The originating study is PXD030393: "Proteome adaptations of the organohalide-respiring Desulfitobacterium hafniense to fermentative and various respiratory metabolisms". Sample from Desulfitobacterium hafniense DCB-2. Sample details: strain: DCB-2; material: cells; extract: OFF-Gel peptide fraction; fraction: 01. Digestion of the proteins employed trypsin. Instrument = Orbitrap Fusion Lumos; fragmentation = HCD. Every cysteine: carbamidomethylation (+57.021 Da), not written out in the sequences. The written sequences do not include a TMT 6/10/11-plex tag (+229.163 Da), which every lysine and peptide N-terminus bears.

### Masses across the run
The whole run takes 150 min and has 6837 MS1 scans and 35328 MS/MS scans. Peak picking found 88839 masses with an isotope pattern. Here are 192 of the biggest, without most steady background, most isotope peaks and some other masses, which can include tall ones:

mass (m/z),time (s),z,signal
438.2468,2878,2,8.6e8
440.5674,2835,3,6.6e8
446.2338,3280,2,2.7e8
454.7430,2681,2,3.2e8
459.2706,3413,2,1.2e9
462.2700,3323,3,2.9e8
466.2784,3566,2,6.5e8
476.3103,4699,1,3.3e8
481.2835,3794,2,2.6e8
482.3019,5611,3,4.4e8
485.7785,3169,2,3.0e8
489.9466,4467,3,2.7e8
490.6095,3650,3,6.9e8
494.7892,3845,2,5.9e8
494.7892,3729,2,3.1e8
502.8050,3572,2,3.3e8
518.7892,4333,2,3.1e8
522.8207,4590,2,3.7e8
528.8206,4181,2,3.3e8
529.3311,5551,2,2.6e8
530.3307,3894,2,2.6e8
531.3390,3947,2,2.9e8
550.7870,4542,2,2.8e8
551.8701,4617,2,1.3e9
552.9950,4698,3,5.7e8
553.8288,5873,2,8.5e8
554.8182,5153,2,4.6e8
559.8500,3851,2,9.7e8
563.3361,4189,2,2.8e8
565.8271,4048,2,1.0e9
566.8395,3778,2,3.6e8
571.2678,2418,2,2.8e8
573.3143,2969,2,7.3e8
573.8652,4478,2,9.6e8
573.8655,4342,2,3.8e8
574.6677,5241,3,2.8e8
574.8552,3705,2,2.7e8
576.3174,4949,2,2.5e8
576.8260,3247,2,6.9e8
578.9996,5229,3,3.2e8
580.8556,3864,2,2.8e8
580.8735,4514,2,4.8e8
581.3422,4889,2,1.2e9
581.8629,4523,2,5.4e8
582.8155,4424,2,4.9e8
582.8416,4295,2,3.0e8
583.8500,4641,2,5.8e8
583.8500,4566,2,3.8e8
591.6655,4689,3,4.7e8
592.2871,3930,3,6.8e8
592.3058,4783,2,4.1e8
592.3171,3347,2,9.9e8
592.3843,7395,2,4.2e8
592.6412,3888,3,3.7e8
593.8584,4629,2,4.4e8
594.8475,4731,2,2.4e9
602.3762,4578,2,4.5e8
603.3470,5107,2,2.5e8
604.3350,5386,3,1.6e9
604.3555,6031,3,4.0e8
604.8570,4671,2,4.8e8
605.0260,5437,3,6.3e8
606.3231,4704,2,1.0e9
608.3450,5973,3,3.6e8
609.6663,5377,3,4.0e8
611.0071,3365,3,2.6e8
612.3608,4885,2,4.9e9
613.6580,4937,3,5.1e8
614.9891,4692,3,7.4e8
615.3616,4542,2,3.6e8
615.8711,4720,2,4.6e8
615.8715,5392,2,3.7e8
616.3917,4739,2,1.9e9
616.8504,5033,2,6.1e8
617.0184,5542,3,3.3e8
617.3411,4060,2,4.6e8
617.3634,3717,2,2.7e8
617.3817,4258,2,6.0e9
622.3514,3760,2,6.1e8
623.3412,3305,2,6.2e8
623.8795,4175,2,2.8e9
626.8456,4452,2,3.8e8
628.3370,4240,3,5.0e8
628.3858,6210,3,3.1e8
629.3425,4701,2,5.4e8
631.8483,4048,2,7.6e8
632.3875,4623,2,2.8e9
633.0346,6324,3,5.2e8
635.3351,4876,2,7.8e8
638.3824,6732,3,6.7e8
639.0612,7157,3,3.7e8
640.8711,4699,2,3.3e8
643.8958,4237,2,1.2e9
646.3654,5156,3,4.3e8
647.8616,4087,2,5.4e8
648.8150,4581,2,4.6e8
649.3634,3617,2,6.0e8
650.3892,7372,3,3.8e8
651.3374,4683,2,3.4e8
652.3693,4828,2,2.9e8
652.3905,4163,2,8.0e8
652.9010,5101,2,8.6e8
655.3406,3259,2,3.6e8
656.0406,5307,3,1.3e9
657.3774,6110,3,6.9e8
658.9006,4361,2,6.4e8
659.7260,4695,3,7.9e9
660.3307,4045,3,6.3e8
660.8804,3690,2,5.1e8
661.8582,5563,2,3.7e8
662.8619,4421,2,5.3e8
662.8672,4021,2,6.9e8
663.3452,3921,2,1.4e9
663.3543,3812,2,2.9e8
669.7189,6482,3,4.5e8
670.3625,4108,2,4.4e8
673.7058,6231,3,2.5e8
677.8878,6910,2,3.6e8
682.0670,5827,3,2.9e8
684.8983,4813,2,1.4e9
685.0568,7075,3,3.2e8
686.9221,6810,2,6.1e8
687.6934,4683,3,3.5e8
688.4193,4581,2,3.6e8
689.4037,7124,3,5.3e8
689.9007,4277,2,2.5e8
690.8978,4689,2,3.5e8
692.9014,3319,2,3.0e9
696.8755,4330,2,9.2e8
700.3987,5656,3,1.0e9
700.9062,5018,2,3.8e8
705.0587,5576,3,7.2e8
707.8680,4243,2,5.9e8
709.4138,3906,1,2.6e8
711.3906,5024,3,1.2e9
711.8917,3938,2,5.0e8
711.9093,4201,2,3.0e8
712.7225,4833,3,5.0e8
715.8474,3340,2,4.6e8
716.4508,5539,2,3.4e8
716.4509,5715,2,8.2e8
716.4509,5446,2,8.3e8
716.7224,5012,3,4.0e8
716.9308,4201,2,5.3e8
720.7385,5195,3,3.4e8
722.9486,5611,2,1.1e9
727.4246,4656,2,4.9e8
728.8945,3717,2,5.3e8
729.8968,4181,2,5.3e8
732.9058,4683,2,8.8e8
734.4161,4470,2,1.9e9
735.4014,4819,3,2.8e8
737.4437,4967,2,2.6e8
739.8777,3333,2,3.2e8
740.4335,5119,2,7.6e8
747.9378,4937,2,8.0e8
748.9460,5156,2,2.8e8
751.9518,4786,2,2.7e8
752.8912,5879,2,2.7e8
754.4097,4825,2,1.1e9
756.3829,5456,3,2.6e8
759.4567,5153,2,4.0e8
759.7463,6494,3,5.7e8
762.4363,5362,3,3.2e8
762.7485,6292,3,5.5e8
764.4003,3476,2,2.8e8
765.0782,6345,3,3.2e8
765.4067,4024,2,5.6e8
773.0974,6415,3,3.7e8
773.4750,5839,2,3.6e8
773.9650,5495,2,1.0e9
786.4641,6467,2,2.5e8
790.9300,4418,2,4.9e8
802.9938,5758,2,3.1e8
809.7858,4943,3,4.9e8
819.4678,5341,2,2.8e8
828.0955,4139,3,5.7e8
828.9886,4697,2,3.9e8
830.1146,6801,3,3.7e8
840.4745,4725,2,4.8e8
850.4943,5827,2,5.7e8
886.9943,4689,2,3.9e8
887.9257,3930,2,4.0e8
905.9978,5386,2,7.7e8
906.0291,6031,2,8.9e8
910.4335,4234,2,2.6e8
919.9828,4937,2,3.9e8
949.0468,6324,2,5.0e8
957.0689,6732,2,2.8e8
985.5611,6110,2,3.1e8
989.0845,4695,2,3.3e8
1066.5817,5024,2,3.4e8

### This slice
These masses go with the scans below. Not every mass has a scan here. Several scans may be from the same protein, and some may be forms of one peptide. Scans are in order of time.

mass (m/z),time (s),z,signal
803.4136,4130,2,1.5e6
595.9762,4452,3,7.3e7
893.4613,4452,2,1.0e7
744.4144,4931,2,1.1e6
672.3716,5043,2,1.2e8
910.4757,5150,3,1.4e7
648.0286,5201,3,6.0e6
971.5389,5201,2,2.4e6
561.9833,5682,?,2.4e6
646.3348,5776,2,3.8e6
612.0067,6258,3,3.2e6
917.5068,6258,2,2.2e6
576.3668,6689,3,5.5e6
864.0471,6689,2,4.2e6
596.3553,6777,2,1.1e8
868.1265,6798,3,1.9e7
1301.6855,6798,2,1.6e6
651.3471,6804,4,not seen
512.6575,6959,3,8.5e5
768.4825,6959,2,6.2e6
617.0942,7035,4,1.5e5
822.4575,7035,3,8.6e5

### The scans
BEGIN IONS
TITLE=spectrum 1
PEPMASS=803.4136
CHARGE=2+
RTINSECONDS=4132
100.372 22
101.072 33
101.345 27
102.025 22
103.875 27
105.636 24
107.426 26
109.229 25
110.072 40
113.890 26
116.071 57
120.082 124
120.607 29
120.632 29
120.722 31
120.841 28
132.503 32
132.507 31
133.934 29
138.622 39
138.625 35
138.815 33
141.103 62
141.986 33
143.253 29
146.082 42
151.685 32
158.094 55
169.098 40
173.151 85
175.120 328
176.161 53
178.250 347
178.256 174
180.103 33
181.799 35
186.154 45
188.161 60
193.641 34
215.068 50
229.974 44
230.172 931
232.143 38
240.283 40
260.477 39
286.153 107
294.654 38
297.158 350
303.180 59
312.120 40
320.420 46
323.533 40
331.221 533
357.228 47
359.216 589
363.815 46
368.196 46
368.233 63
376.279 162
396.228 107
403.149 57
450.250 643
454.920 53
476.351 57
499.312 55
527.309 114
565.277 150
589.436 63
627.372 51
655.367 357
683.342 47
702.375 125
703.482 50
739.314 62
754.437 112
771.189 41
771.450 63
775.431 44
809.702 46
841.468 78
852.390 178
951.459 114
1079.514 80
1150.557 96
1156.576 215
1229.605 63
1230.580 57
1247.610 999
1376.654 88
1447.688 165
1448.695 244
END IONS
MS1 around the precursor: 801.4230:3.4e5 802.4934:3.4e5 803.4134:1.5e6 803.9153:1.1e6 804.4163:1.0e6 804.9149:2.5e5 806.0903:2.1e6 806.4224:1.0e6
Candidate sequences:
1. EPAQVSAEDFQR - very strong
Fragment matches: immonium Q at 101.072; immonium F at 120.082; int. PA-CO at 141.103; y1-NH3 at 158.094; int. PA at 169.098; y1 at 175.120; cleaved tag at 230.172; y2-NH3 at 286.153; int. PAQ at 297.158; y2 at 303.180; a1 at 331.221; b1 at 359.216; int. PAQV at 396.228; int. SAED at 403.149; y3 at 450.250; a3 at 499.312; b3 at 527.309; y4 at 565.277; a4 at 627.372; b4 at 655.367; b5 at 754.437; b6 at 841.468; y7 at 852.390; y8 at 951.459; y9 at 1079.514; y10 at 1150.557; b9 at 1156.576; y11-H2O at 1229.605; y11-NH3 at 1230.580; y11 at 1247.610

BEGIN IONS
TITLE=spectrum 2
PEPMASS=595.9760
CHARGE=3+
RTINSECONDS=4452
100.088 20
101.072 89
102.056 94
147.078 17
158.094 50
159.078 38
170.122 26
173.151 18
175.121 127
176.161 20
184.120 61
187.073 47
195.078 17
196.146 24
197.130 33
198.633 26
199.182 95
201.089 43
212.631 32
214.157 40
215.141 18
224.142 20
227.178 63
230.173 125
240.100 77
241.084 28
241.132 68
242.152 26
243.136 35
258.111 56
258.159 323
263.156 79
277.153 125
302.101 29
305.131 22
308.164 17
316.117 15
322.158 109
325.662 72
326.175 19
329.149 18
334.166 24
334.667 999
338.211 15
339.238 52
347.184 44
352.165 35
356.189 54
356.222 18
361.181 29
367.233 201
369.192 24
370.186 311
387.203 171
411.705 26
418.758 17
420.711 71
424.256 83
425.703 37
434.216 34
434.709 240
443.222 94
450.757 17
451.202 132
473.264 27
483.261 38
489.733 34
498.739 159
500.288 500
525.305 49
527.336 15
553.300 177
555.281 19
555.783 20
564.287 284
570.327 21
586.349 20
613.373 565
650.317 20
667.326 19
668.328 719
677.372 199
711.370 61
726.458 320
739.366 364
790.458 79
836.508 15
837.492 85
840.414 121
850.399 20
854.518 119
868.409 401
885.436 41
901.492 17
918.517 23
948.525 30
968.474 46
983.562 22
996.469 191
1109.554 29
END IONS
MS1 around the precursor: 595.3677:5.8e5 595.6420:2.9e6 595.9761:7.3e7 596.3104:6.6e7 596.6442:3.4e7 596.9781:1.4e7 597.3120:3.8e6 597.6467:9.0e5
Candidate sequences:
1. HGEDAEQLILEM(+15.99)R - very strong
Fragment matches: immonium Q at 101.072; immonium E at 102.056; y1-NH3 at 158.094; int. GE-CO at 159.078; y1 at 175.121; b1²⁺ at 184.120; int. GE at 187.073; int. LI-CO at 199.182; int. AE at 201.089; b2²⁺ at 212.631; int. QL-CO at 214.157; int. LE-CO at 215.141; int. LI at 227.178; cleaved tag at 230.173; int. EQ-H2O at 240.100; int. QL at 242.152; int. LE at 243.136; int. EQ at 258.111; y2-CH4SO at 258.159; b3²⁺ at 277.153; int. GED at 302.101; y2-NH3 at 305.131; int. EDA at 316.117; y2 at 322.158; b4-H2O²⁺ at 325.662; int. AEQ at 329.149; b4²⁺ at 334.667; int. ILE-H2O at 338.211; a1 at 339.238; int. ILE at 356.222; b5-H2O²⁺ at 361.181; b1 at 367.233; b5²⁺ at 370.186; y3-CH4SO at 387.203; b2 at 424.256; b6-H2O²⁺ at 425.703; b6²⁺ at 434.709; y7-H2O²⁺ at 450.757; y3 at 451.202; b7-H2O²⁺ at 489.733; b7²⁺ at 498.739; y4-CH4SO at 500.288; a3 at 525.305; b3 at 553.300; b8²⁺ at 555.281; b8²⁺ 13C at 555.783; y4 at 564.287; y5-CH4SO at 613.373; b4-H2O at 650.317; b4 at 668.328; y5 at 677.372; a5 at 711.370; y6-CH4SO at 726.458; b5 at 739.366; y6 at 790.458; a6 at 840.414; b6-H2O at 850.399; y7-CH4SO at 854.518; b6 at 868.409; y7-NH3 at 901.492; y7 at 918.517; a7 at 968.474; y8-CH4SO at 983.562; b7 at 996.469; b8 at 1109.554

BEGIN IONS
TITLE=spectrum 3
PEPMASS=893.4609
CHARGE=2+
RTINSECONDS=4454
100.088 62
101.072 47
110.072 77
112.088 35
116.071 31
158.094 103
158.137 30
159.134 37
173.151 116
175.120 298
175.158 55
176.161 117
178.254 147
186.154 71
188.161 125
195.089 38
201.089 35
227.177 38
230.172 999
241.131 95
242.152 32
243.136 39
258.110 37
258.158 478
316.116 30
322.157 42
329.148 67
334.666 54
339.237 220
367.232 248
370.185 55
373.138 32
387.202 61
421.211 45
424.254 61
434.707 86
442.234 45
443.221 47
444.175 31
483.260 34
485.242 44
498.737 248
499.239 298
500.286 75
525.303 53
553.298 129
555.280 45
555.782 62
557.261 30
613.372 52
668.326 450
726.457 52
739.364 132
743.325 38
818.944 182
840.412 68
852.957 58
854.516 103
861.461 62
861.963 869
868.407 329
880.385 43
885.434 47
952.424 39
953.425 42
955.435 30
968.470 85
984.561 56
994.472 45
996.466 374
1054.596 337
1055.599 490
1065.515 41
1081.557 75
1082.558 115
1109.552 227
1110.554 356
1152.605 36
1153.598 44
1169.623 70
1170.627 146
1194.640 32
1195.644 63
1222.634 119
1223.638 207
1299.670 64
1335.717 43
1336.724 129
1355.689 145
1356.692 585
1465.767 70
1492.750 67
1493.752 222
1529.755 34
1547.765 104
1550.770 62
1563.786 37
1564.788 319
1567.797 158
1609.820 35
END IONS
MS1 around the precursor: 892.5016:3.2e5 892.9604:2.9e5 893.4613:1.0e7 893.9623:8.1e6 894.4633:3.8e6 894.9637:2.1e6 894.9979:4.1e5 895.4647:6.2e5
The same neutral mass as scan 2, in a different charge state and at about the same time. The peaks in common include that scan's b6, b6²⁺, b7, b7²⁺, b8, b8²⁺, y1 and y2.
Candidate sequences:
1. HGEDAEQLILEM(+15.99)R - very strong
Fragment matches: immonium Q at 101.072; immonium H at 110.072; immonium R-NH3 at 112.088; y1-NH3 at 158.094; y1 at 175.120; cleaved tag at 230.172; y2-CH4SO at 258.158; int. EDA at 316.116; y2 at 322.157; int. AEQ at 329.148; a1 at 339.237; b1 at 367.232; int. GEDA at 373.138; y3-CH4SO at 387.202; b2 at 424.254; b6²⁺ at 434.707; int. AEQL at 442.234; int. DAEQ at 444.175; b7²⁺ at 498.737; b7²⁺ 13C at 499.239; y4-CH4SO at 500.286; a3 at 525.303; b3 at 553.298; b8²⁺ at 555.280; y5-CH4SO at 613.372; b4 at 668.326; y6-CH4SO at 726.457; b5 at 739.364; a6 at 840.412; y7-CH4SO at 854.516; prec-CH4SO²⁺ at 861.461; b6 at 868.407; a7 at 968.470; b7 at 996.466; y9-CH4SO at 1054.596; a8 at 1081.557; b8 at 1109.552; y10-CH4SO at 1169.623; a9 at 1194.640; b9 at 1222.634; b10 at 1335.717; y12-CH4SO at 1355.689

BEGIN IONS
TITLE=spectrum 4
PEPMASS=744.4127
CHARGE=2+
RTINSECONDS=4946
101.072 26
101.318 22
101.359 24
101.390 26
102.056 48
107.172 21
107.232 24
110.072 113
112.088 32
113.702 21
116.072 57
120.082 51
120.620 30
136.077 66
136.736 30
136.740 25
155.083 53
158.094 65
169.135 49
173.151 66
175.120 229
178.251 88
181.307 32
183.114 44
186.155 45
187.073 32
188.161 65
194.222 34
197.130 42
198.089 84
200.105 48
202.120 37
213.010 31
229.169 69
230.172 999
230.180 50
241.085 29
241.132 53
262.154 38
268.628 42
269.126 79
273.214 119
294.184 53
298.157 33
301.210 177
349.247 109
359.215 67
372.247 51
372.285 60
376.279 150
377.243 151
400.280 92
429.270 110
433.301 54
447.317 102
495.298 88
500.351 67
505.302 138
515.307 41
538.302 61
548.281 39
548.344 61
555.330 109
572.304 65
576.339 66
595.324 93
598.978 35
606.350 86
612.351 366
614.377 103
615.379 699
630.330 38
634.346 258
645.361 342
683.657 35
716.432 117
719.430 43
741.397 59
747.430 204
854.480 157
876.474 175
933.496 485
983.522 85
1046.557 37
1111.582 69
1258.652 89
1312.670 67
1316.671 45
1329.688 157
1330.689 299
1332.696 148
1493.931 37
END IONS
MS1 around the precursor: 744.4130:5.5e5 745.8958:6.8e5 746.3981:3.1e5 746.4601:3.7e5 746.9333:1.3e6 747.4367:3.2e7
Candidate sequences:
1. FQELEGPPVSR - very strong
Fragment matches: immonium Q at 101.072; immonium E at 102.056; immonium R-NH3 at 112.088; immonium F at 120.082; y1-NH3 at 158.094; y1 at 175.120; cleaved tag at 230.172; y2 at 262.154; int. PPV at 294.184; a1 at 349.247; b1 at 377.243; b2 at 505.302; y5-NH3 at 538.302; y5 at 555.330; y6-NH3 at 595.324; a3 at 606.350; y6 at 612.351; b3 at 634.346; y7 at 741.397; b4 at 747.430; y8 at 854.480; b5 at 876.474; b6 at 933.496; y9 at 983.522; y10 at 1111.582

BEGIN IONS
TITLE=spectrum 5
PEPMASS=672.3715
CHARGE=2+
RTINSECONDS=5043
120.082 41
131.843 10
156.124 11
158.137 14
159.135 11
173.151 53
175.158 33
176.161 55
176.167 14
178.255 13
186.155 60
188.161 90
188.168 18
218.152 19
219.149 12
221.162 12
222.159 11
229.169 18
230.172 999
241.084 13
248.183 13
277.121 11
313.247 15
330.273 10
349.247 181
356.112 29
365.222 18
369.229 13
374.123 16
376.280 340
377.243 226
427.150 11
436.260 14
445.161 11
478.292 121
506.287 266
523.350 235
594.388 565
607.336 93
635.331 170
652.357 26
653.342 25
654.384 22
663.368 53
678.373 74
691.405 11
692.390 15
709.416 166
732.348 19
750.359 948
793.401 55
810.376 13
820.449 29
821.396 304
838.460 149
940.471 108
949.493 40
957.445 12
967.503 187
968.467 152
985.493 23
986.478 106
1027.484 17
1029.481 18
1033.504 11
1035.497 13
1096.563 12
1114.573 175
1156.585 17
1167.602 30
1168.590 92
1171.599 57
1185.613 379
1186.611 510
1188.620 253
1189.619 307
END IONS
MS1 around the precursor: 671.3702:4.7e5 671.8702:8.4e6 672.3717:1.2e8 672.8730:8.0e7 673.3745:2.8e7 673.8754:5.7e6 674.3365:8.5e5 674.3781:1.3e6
Candidate sequences:
1. FEEDAFK - very strong
Fragment matches: immonium F at 120.082; cleaved tag at 230.172; a1 at 349.247; int. EED-H2O at 356.112; int. EED at 374.123; y1 at 376.280; b1 at 377.243; int. EEDA at 445.161; a2 at 478.292; b2 at 506.287; y2 at 523.350; y3 at 594.388; a3 at 607.336; b3 at 635.331; prec-H2O²⁺ at 663.368; y4-H2O at 691.405; y4-NH3 at 692.390; y4 at 709.416; b4-H2O at 732.348; b4 at 750.359; a5 at 793.401; y5-H2O at 820.449; b5 at 821.396; y5 at 838.460; a6 at 940.471; y6-H2O at 949.493; y6 at 967.503; b6 at 968.467

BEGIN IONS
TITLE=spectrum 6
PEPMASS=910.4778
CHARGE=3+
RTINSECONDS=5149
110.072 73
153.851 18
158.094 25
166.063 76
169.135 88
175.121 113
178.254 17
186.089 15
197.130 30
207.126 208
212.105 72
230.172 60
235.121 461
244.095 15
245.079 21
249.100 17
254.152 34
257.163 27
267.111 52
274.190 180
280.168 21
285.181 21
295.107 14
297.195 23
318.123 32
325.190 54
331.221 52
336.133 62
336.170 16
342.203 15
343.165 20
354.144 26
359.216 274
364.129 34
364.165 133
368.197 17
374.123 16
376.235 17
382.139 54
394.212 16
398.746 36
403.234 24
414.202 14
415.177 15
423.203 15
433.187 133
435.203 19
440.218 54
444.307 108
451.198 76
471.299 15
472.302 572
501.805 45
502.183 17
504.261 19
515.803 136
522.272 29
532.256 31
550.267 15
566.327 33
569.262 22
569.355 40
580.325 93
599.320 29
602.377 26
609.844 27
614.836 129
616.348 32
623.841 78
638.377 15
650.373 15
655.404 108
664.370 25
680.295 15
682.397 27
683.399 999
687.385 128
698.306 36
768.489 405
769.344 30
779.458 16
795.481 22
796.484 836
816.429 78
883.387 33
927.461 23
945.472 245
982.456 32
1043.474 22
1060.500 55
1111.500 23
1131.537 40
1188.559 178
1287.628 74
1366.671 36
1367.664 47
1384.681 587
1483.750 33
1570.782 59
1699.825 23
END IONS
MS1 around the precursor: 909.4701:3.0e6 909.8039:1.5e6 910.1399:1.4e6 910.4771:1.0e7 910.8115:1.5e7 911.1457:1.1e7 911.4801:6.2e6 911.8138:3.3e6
Candidate sequences:
1. EIPNIPHESVPVGADEEANVEVR - very strong
Fragment matches: immonium H at 110.072; y1-NH3 at 158.094; int. VP-CO at 169.135; y1 at 175.121; int. AN at 186.089; int. VP at 197.130; int. PH-CO at 207.126; int. PN at 212.105; cleaved tag at 230.172; int. PH at 235.121; int. GAD at 244.095; int. DE at 245.079; int. HE-H2O at 249.100; int. PVG at 254.152; y2-NH3 at 257.163; int. HE at 267.111; y2 at 274.190; int. IPN at 325.190; a1 at 331.221; int. HES-H2O at 336.133; int. NVE at 343.165; int. HES at 354.144; b1 at 359.216; int. PHE at 364.165; int. DEE at 374.123; y3 at 403.234; int. EANV at 414.202; int. PVGAD at 440.218; a2 at 444.307; int. PHES at 451.198; b2 at 472.302; b7²⁺ at 515.803; int. PHESV at 550.267; int. PVGADE at 569.262; b3 at 569.355; b8²⁺ at 580.325; y5-NH3 at 599.320; b9-H2O²⁺ at 614.836; y5 at 616.348; b9²⁺ at 623.841; a4 at 655.404; b10-H2O²⁺ at 664.370; b4 at 683.399; y6 at 687.385; a5 at 768.489; b5-NH3 at 779.458; b5 at 796.484; y7 at 816.429; y8-H2O at 927.461; y8 at 945.472; y9-NH3 at 1043.474; y9 at 1060.500; y10 at 1131.537; y11 at 1188.559; y12 at 1287.628; y13-H2O at 1366.671; y13-NH3 at 1367.664; y13 at 1384.681; y14 at 1483.750; y15 at 1570.782; y16 at 1699.825

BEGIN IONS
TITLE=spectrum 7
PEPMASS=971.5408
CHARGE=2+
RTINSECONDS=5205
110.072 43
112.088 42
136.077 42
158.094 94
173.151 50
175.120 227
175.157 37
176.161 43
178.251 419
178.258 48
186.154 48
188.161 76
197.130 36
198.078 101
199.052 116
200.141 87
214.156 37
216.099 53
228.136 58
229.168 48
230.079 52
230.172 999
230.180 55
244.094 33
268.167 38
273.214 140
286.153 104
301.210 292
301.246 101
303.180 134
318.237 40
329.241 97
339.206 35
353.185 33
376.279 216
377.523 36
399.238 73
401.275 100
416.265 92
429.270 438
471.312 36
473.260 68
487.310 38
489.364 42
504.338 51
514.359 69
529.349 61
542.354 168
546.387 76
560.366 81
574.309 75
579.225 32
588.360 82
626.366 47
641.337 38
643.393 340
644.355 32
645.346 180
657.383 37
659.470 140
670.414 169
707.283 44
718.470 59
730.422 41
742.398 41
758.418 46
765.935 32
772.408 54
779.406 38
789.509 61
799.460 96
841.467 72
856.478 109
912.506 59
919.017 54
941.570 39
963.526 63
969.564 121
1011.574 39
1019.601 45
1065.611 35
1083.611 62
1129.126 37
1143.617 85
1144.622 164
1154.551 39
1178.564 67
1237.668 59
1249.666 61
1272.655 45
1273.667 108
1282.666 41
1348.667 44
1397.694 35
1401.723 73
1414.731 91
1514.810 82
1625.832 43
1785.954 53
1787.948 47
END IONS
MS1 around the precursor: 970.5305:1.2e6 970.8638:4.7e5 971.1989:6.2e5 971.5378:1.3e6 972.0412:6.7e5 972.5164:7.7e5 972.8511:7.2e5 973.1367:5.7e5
Candidate sequences:
1. AQLQEGLNTDNIIGAR - very strong
Fragment matches: immonium R-NH3 at 112.088; y1-NH3 at 158.094; y1 at 175.120; cleaved tag at 230.172; a1 at 273.214; y3-NH3 at 286.153; b1 at 301.210; y3 at 303.180; y4-NH3 at 399.238; a2 at 401.275; y4 at 416.265; b2 at 429.270; a3 at 514.359; y5 at 529.349; b3 at 542.354; y6-NH3 at 626.366; y6 at 643.393; b4 at 670.414; y7 at 758.418; b5 at 799.460; y8-H2O at 841.467; b6 at 856.478; a7 at 941.570; b7 at 969.564; b8 at 1083.611; y11 at 1143.617; y12 at 1272.655; b10-NH3 at 1282.666

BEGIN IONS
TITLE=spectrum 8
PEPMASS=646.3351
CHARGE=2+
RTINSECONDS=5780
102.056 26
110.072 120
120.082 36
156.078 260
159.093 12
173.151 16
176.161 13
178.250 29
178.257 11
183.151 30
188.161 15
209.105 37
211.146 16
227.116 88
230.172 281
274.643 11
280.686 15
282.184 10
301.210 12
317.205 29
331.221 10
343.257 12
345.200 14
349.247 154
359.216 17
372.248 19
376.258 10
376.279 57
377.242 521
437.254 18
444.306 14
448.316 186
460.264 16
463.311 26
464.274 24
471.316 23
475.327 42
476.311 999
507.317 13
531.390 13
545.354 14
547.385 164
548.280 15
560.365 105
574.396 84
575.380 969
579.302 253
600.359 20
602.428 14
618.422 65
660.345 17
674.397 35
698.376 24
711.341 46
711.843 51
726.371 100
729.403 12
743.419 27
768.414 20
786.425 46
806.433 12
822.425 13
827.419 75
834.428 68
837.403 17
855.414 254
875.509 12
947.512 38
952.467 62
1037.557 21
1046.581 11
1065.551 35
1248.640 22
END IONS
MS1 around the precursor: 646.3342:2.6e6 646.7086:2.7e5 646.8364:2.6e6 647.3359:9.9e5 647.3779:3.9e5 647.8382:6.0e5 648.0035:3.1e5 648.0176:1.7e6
Candidate sequences:
1. SFDFEPLAH - very strong
Fragment matches: immonium E at 102.056; immonium H at 110.072; immonium F at 120.082; y1 at 156.078; y2-H2O at 209.105; y2 at 227.116; cleaved tag at 230.172; int. PLA at 282.184; b1 at 317.205; y4 at 437.254; b2 at 464.274; b3 at 579.302; a4 at 698.376; b4 at 726.371; a5 at 827.419; b5-H2O at 837.403; b5 at 855.414; b6 at 952.467; a7 at 1037.557; b7 at 1065.551

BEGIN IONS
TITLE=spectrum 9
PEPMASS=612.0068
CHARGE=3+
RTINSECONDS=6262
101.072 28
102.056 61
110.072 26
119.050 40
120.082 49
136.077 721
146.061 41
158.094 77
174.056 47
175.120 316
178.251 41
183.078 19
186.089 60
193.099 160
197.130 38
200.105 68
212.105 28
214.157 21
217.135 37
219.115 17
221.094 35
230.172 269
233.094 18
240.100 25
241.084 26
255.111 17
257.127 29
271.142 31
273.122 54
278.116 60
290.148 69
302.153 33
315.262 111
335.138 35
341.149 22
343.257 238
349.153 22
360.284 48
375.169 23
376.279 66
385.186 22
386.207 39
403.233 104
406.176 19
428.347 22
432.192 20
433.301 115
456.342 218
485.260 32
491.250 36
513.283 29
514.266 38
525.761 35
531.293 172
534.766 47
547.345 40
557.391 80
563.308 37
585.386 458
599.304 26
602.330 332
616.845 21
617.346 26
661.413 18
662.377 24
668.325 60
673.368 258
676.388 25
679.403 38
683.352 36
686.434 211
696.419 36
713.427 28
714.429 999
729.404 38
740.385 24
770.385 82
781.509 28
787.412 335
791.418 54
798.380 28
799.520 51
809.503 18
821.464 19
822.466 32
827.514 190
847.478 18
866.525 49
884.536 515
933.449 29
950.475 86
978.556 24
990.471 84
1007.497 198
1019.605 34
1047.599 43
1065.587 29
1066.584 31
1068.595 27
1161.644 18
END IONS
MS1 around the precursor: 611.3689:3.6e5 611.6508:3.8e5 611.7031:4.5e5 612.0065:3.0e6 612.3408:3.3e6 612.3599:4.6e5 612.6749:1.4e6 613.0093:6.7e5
Candidate sequences:
1. ILEEIGYNAAQIDR - very strong
Fragment matches: immonium Q at 101.072; immonium E at 102.056; immonium Y at 136.077; y1-NH3 at 158.094; y1 at 175.120; int. NA at 186.089; int. GY-CO at 193.099; int. AQ at 200.105; int. GY at 221.094; cleaved tag at 230.172; int. NAA at 257.127; int. AAQ at 271.142; y2-NH3 at 273.122; int. YN at 278.116; y2 at 290.148; a1 at 315.262; int. GYN at 335.138; b1 at 343.257; int. YNA at 349.153; int. NAAQ at 385.186; y3-NH3 at 386.207; y3 at 403.233; int. GYNA at 406.176; a2 at 428.347; b2 at 456.342; y4-H2O at 513.283; y4-NH3 at 514.266; y4 at 531.293; a3 at 557.391; b3 at 585.386; y5 at 602.330; y6 at 673.368; a4 at 686.434; b4-H2O at 696.419; b4 at 714.429; y7-NH3 at 770.385; y7 at 787.412; a5 at 799.520; b5-H2O at 809.503; b5 at 827.514; b6-H2O at 866.525; b6 at 884.536; y8-NH3 at 933.449; y8 at 950.475; y9-NH3 at 990.471; y9 at 1007.497; a7 at 1019.605; b7 at 1047.599; b8 at 1161.644

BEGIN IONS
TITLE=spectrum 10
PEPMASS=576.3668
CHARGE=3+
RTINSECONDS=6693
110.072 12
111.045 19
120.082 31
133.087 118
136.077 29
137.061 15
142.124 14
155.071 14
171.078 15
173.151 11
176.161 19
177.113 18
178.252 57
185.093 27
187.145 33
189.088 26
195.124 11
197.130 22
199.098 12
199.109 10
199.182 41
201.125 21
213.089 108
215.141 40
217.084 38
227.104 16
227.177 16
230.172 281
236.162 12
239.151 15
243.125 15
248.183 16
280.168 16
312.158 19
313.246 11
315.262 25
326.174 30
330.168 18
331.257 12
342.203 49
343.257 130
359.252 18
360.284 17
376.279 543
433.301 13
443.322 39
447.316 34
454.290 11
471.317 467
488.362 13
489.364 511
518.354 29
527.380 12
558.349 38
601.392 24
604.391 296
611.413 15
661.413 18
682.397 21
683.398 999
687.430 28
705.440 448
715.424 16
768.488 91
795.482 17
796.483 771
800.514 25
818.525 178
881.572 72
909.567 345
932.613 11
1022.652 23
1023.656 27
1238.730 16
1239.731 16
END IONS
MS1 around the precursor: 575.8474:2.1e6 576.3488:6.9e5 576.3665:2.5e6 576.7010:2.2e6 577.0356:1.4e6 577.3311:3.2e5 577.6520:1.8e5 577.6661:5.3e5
Candidate sequences:
1. LQPDLIITDIK - very strong
Fragment matches: int. PD-CO at 185.093; int. IT-CO at 187.145; int. TD-CO at 189.088; int. IT-H2O at 197.130; int. LI-CO at 199.182; int. PD at 213.089; int. IT at 215.141; int. TD at 217.084; int. LI at 227.177; cleaved tag at 230.172; int. ITD-H2O at 312.158; a1 at 315.262; int. PDL at 326.174; int. ITD at 330.168; int. DLI at 342.203; b1 at 343.257; y1-NH3 at 359.252; y1 at 376.279; a2 at 443.322; b2-NH3 at 454.290; b2 at 471.317; y2 at 489.364; y3 at 604.391; b4 at 683.398; y4-H2O at 687.430; y4 at 705.440; a5 at 768.488; b5 at 796.483; y5-H2O at 800.514; y5 at 818.525; a6 at 881.572; b6 at 909.567; b7 at 1022.652; b7 13C at 1023.656; b9 at 1238.730; b9 13C at 1239.731

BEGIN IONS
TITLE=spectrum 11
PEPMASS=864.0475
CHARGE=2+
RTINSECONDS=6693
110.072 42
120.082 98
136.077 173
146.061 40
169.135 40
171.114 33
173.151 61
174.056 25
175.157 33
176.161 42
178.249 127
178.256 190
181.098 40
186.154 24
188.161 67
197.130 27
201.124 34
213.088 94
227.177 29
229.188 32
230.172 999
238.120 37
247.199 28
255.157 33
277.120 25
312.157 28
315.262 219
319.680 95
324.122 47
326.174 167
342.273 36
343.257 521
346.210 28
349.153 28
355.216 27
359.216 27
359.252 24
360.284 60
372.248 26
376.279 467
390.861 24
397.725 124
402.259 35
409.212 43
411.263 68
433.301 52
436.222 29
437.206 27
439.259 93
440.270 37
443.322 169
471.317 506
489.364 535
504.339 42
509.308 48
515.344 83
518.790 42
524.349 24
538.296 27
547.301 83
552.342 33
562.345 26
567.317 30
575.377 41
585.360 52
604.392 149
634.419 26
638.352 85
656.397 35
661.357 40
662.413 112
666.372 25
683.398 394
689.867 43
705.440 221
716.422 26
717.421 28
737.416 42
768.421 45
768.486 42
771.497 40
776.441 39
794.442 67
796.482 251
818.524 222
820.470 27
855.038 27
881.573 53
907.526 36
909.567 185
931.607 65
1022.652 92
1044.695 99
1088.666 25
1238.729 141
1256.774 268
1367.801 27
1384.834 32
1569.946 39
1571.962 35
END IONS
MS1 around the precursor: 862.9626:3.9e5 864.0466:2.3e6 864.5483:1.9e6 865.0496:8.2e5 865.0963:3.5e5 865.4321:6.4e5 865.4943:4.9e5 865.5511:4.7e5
Same neutral mass as scan 10, in a different charge state and at about the same time. Recurring here: scan 10's b6, b7, b9, y1, y2, y3, y4 and y5.
Candidate sequences:
1. LQPDLIITDIK - very strong
Fragment matches: int. PD at 213.088; int. LI at 227.177; cleaved tag at 230.172; a1 at 315.262; int. PDL at 326.174; b1 at 343.257; y1-NH3 at 359.252; y1 at 376.279; int. PDLI at 439.259; a2 at 443.322; b2 at 471.317; y2 at 489.364; int. PDLII at 552.342; y3 at 604.392; b4-NH3 at 666.372; b4 at 683.398; y4 at 705.440; a5 at 768.486; b5 at 796.482; y5 at 818.524; prec-H2O²⁺ at 855.038; a6 at 881.573; b6 at 909.567; y6 at 931.607; b7 at 1022.652; y7 at 1044.695; b9 at 1238.729; y9 at 1256.774; y10-NH3 at 1367.801; y10 at 1384.834

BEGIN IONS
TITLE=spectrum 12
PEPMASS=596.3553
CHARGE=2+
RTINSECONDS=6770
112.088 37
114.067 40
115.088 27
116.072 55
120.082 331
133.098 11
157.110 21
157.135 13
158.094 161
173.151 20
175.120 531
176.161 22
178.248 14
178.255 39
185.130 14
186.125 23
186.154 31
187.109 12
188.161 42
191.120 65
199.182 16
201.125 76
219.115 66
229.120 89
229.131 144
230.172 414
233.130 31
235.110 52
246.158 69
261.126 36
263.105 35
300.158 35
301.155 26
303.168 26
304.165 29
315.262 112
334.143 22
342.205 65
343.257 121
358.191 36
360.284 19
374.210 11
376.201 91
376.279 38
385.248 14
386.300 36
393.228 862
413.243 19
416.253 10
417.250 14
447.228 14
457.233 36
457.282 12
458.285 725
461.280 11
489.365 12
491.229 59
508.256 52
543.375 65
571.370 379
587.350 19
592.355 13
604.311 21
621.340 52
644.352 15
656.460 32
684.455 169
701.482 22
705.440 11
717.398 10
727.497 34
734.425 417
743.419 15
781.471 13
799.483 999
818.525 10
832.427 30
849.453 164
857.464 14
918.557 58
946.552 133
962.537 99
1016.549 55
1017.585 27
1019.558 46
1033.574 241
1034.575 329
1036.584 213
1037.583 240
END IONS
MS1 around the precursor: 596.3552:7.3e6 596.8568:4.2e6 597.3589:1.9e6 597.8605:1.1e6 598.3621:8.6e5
Candidate sequences:
1. LDILDFAR - very strong
Fragment matches: immonium R-NH3 at 112.088; immonium F at 120.082; y1-H2O at 157.110; y1-NH3 at 158.094; y1 at 175.120; int. FA-CO at 191.120; int. DI-CO at 201.125; int. FA at 219.115; int. DI at 229.120; y2-NH3 at 229.131; cleaved tag at 230.172; int. DF-CO at 235.110; y2 at 246.158; int. DF at 263.105; a1 at 315.262; int. DFA at 334.143; int. DIL at 342.205; b1 at 343.257; y3-NH3 at 376.201; y3 at 393.228; int. LDFA at 447.228; int. DILD at 457.233; b2 at 458.285; y4-NH3 at 491.229; y4 at 508.256; a3 at 543.375; b3 at 571.370; prec-H2O²⁺ at 587.350; y5-NH3 at 604.311; y5 at 621.340; a4 at 656.460; b4 at 684.455; y6-NH3 at 717.398; y6 at 734.425; b5-H2O at 781.471; b5 at 799.483; y7-NH3 at 832.427; y7 at 849.453; a6 at 918.557; b6 at 946.552; b7 at 1017.585

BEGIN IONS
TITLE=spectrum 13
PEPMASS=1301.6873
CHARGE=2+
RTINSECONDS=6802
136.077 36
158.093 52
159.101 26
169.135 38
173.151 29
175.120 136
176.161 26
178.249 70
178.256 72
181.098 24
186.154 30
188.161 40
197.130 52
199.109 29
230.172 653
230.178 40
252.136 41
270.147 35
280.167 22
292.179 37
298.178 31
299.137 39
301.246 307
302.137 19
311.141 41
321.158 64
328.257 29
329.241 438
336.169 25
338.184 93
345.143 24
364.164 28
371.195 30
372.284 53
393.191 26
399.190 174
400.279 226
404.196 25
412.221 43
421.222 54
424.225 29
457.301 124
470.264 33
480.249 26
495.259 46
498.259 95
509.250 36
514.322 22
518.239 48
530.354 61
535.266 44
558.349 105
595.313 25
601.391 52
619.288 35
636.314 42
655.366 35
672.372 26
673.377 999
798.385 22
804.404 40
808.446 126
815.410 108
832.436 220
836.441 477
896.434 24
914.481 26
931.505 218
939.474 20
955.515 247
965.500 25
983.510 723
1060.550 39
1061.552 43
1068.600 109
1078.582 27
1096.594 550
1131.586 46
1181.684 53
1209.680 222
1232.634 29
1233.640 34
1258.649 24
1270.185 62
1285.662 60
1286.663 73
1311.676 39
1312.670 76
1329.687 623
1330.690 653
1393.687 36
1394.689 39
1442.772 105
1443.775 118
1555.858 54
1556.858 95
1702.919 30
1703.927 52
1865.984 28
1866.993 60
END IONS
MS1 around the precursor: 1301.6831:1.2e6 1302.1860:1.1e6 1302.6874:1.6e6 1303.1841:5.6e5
Candidate sequences:
1. VAGTDYFLIPTAEVPVTNM(+15.99)YR - very strong
Fragment matches: immonium Y at 136.077; y1-NH3 at 158.093; int. VP-CO at 169.135; y1 at 175.120; int. PT-H2O at 181.098; int. VP at 197.130; int. PT at 199.109; cleaved tag at 230.172; int. PTA-H2O at 252.136; int. PTA at 270.147; int. PVT-H2O at 280.167; int. PVT at 298.178; a1 at 301.246; int. TAE at 302.137; int. YF at 311.141; y2-NH3 at 321.158; b1 at 329.241; y2 at 338.184; int. AGTD at 345.143; a2 at 372.284; int. PTAE at 399.190; b2 at 400.279; int. PVTN at 412.221; y3-CH4SO at 421.222; int. YFL at 424.225; b3 at 457.301; int. PTAEV at 498.259; a4 at 530.354; y4-CH4SO at 535.266; b4 at 558.349; int. PTAEVP at 595.313; y5-CH4SO at 636.314; b5-H2O at 655.366; b5 at 673.377; a6 at 808.446; y7-CH4SO at 832.436; b6 at 836.441; y7 at 896.434; y8-CH4SO at 931.505; a7 at 955.515; y16²⁺ at 965.500; b7 at 983.510; y9-CH4SO at 1060.550; y9-CH4SO 13C at 1061.552; a8 at 1068.600; b8-H2O at 1078.582; b8 at 1096.594; y10-CH4SO at 1131.586; a9 at 1181.684; b9 at 1209.680; y11-CH4SO at 1232.634; y11-CH4SO 13C at 1233.640; y12-CH4SO at 1329.687; y12-CH4SO 13C at 1330.690; y12 at 1393.687; y12 13C at 1394.689; y13-CH4SO at 1442.772; y13-CH4SO 13C at 1443.775; y14-CH4SO at 1555.858; y14-CH4SO 13C at 1556.858; y15-CH4SO at 1702.919; y15-CH4SO 13C at 1703.927; y16-CH4SO at 1865.984; y16-CH4SO 13C at 1866.993

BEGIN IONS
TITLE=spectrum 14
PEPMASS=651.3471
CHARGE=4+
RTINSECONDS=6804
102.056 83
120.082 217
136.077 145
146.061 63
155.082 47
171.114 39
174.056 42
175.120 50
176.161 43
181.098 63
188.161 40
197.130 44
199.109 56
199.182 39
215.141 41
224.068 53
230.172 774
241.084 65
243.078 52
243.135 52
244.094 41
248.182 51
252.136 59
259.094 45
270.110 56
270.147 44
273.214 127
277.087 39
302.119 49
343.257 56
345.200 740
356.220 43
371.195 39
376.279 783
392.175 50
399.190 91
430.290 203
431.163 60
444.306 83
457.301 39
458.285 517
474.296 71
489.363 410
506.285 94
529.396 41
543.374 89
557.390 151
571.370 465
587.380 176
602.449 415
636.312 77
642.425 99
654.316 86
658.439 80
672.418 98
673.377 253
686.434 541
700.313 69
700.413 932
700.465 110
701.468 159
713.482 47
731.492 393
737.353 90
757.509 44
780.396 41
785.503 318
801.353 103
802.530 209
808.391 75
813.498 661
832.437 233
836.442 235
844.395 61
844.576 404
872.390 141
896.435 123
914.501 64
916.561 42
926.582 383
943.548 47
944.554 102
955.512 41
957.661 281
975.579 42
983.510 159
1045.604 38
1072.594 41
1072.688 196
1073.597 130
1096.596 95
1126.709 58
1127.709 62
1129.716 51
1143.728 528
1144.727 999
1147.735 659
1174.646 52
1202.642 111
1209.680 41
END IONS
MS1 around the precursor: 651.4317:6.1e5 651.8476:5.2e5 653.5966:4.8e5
The same neutral mass as scan 13, in a different charge state and at about the same time. Recurring here: that scan's b3, b5, b6, b7, b8, b9, y1 and y7.
Candidate sequences:
1. VAGTDYFLIPTAEVPVTNM(+15.99)YR - strong
Fragment matches: immonium E at 102.056; immonium F at 120.082; immonium Y at 136.077; y1 at 175.120; cleaved tag at 230.172; b3 at 457.301; y5-CH4SO at 636.312; b5 at 673.377; y5 at 700.313; y7-CH4SO at 832.437; b6 at 836.442; y7 at 896.435; a7 at 955.512; b7 at 983.510; b8 at 1096.596; b9 at 1209.680

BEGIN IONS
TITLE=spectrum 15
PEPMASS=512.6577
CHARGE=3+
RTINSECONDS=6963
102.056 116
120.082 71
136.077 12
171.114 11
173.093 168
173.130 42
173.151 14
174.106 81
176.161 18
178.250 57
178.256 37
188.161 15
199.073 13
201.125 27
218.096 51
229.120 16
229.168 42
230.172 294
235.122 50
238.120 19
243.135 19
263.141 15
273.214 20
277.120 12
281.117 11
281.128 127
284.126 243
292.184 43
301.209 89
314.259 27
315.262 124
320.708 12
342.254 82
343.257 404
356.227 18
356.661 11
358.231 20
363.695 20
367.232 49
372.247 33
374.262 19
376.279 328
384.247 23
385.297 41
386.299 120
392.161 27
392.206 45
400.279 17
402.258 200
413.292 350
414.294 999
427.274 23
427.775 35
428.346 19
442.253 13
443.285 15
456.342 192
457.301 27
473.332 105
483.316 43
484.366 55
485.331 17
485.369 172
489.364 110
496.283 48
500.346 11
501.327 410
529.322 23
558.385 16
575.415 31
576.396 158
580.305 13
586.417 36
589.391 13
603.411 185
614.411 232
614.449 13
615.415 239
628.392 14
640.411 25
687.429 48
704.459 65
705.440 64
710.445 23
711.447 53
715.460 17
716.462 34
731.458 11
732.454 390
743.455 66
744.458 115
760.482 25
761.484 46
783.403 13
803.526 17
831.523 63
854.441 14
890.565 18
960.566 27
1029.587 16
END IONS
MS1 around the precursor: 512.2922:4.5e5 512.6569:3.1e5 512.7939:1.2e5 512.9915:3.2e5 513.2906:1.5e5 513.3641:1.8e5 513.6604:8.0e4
Candidate sequences:
1. LLFEVESLK - very strong
Fragment matches: immonium E at 102.056; immonium F at 120.082; cleaved tag at 230.172; a1 at 315.262; b1 at 343.257; y1 at 376.279; a2 at 428.346; b2 at 456.342; y2 at 489.364; y3-H2O at 558.385; a3 at 575.415; y3 at 576.396; b3 at 603.411; y4-H2O at 687.429; a4 at 704.459; y4 at 705.440; b4 at 732.454; a5 at 803.526; b5 at 831.523; b6 at 960.566; b7-H2O at 1029.587

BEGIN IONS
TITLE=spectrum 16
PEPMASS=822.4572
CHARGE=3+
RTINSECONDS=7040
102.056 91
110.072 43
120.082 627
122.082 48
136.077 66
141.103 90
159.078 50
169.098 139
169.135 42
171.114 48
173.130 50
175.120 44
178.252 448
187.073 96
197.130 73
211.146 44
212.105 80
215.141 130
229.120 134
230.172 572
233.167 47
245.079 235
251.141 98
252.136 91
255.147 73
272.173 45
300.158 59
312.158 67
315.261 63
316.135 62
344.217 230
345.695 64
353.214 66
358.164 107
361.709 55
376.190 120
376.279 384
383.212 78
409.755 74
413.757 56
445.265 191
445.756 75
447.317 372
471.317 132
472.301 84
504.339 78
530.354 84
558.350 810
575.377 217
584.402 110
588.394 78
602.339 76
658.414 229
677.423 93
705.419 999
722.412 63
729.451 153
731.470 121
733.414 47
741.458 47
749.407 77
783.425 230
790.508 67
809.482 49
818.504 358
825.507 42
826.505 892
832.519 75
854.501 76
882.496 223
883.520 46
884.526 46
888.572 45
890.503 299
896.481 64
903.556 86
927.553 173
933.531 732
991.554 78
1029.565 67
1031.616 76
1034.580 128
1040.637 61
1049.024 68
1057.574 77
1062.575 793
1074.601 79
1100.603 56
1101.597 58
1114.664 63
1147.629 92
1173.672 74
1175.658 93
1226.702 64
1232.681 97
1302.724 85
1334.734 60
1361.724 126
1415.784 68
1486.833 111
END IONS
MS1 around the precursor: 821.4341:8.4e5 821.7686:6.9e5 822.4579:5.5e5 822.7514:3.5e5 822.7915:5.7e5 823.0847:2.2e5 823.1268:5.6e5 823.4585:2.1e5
Candidate sequences:
1. GGTLFLDELGELTPAM(+15.99)QAK - very strong
Fragment matches: immonium E at 102.056; immonium F at 120.082; int. PA-CO at 141.103; int. GT at 159.078; int. PA at 169.098; int. LG at 171.114; int. GE at 187.073; int. TL-H2O at 197.130; int. TL at 215.141; int. LD at 229.120; cleaved tag at 230.172; int. DE at 245.079; int. ELG at 300.158; int. PAM(+15.99) at 316.135; b2 at 344.217; int. LDE at 358.164; y4²⁺ at 361.709; int. FLD at 376.190; y1 at 376.279; y6-CH4SO²⁺ at 413.757; b3 at 445.265; y6²⁺ at 445.756; y2 at 447.317; a4 at 530.354; b4 at 558.350; y3 at 575.377; y4-CH4SO at 658.414; a5 at 677.423; b5 at 705.419; y4 at 722.412; y5-CH4SO at 729.451; a6 at 790.508; b6 at 818.504; y6-CH4SO at 826.505; y6 at 890.503; y7-CH4SO at 927.553; b7 at 933.531; y7 at 991.554; a8 at 1034.580; y8-CH4SO at 1040.637; b8 at 1062.575; b9 at 1175.658; y10-CH4SO at 1226.702; b10 at 1232.681; b11 at 1361.724

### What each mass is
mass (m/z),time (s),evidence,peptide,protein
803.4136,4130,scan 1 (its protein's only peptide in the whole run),EPAQVSAEDFQR,truB (rests on one peptide)
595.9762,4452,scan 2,HGEDAEQLILEM(+15.99)R,serS
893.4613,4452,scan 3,HGEDAEQLILEM(+15.99)R,serS
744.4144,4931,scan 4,FQELEGPPVSR,Metal dependent phosphohydrolase (B8G1A2)
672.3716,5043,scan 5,FEEDAFK,serS
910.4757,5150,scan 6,EIPNIPHESVPVGADEEANVEVR,serS
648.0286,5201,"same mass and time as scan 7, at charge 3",AQLQEGLNTDNIIGAR,Stage 0 sporulation protein A homolog (B8FZI3)
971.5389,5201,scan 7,AQLQEGLNTDNIIGAR,Stage 0 sporulation protein A homolog (B8FZI3)
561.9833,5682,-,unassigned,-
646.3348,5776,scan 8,SFDFEPLAH,serS
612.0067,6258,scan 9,ILEEIGYNAAQIDR,Metal dependent phosphohydrolase (B8G1A2)
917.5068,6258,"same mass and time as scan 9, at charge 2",ILEEIGYNAAQIDR,Metal dependent phosphohydrolase (B8G1A2)
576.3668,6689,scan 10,LQPDLIITDIK,Stage 0 sporulation protein A homolog (B8FZI3)
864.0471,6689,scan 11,LQPDLIITDIK,Stage 0 sporulation protein A homolog (B8FZI3)
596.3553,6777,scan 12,LDILDFAR,serS
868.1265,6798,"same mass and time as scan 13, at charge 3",VAGTDYFLIPTAEVPVTNM(+15.99)YR,serS
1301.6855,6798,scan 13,VAGTDYFLIPTAEVPVTNM(+15.99)YR,serS
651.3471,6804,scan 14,VAGTDYFLIPTAEVPVTNM(+15.99)YR,serS
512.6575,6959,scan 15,LLFEVESLK,serS
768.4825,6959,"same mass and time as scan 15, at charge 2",LLFEVESLK,serS
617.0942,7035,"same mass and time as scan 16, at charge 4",GGTLFLDELGELTPAM(+15.99)QAK,Stage 0 sporulation protein A homolog (B8FZI3)
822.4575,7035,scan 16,GGTLFLDELGELTPAM(+15.99)QAK,Stage 0 sporulation protein A homolog (B8FZI3)

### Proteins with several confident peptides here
- Scans 2, 3, 5, 6, 8, 12, 13, 14 and 15: 7 peptides of Serine--tRNA ligase (serS, B8FXX3). These scans cover residues 40-48, 64-76, 102-124, 131-139, 146-153 and 212-239 of its 421 residues.
- Scans 4 and 9: 2 peptides of Metal dependent phosphohydrolase (Dhaf_1260, B8G1A2). These scans cover residues 73-83 and 85-98 of its 177 residues.
- Scans 7, 10, 11 and 16: 3 peptides of Stage 0 sporulation protein A homolog (Dhaf_0198, B8FZI3). These scans cover residues 47-57, 134-149 and 238-256 of its 461 residues.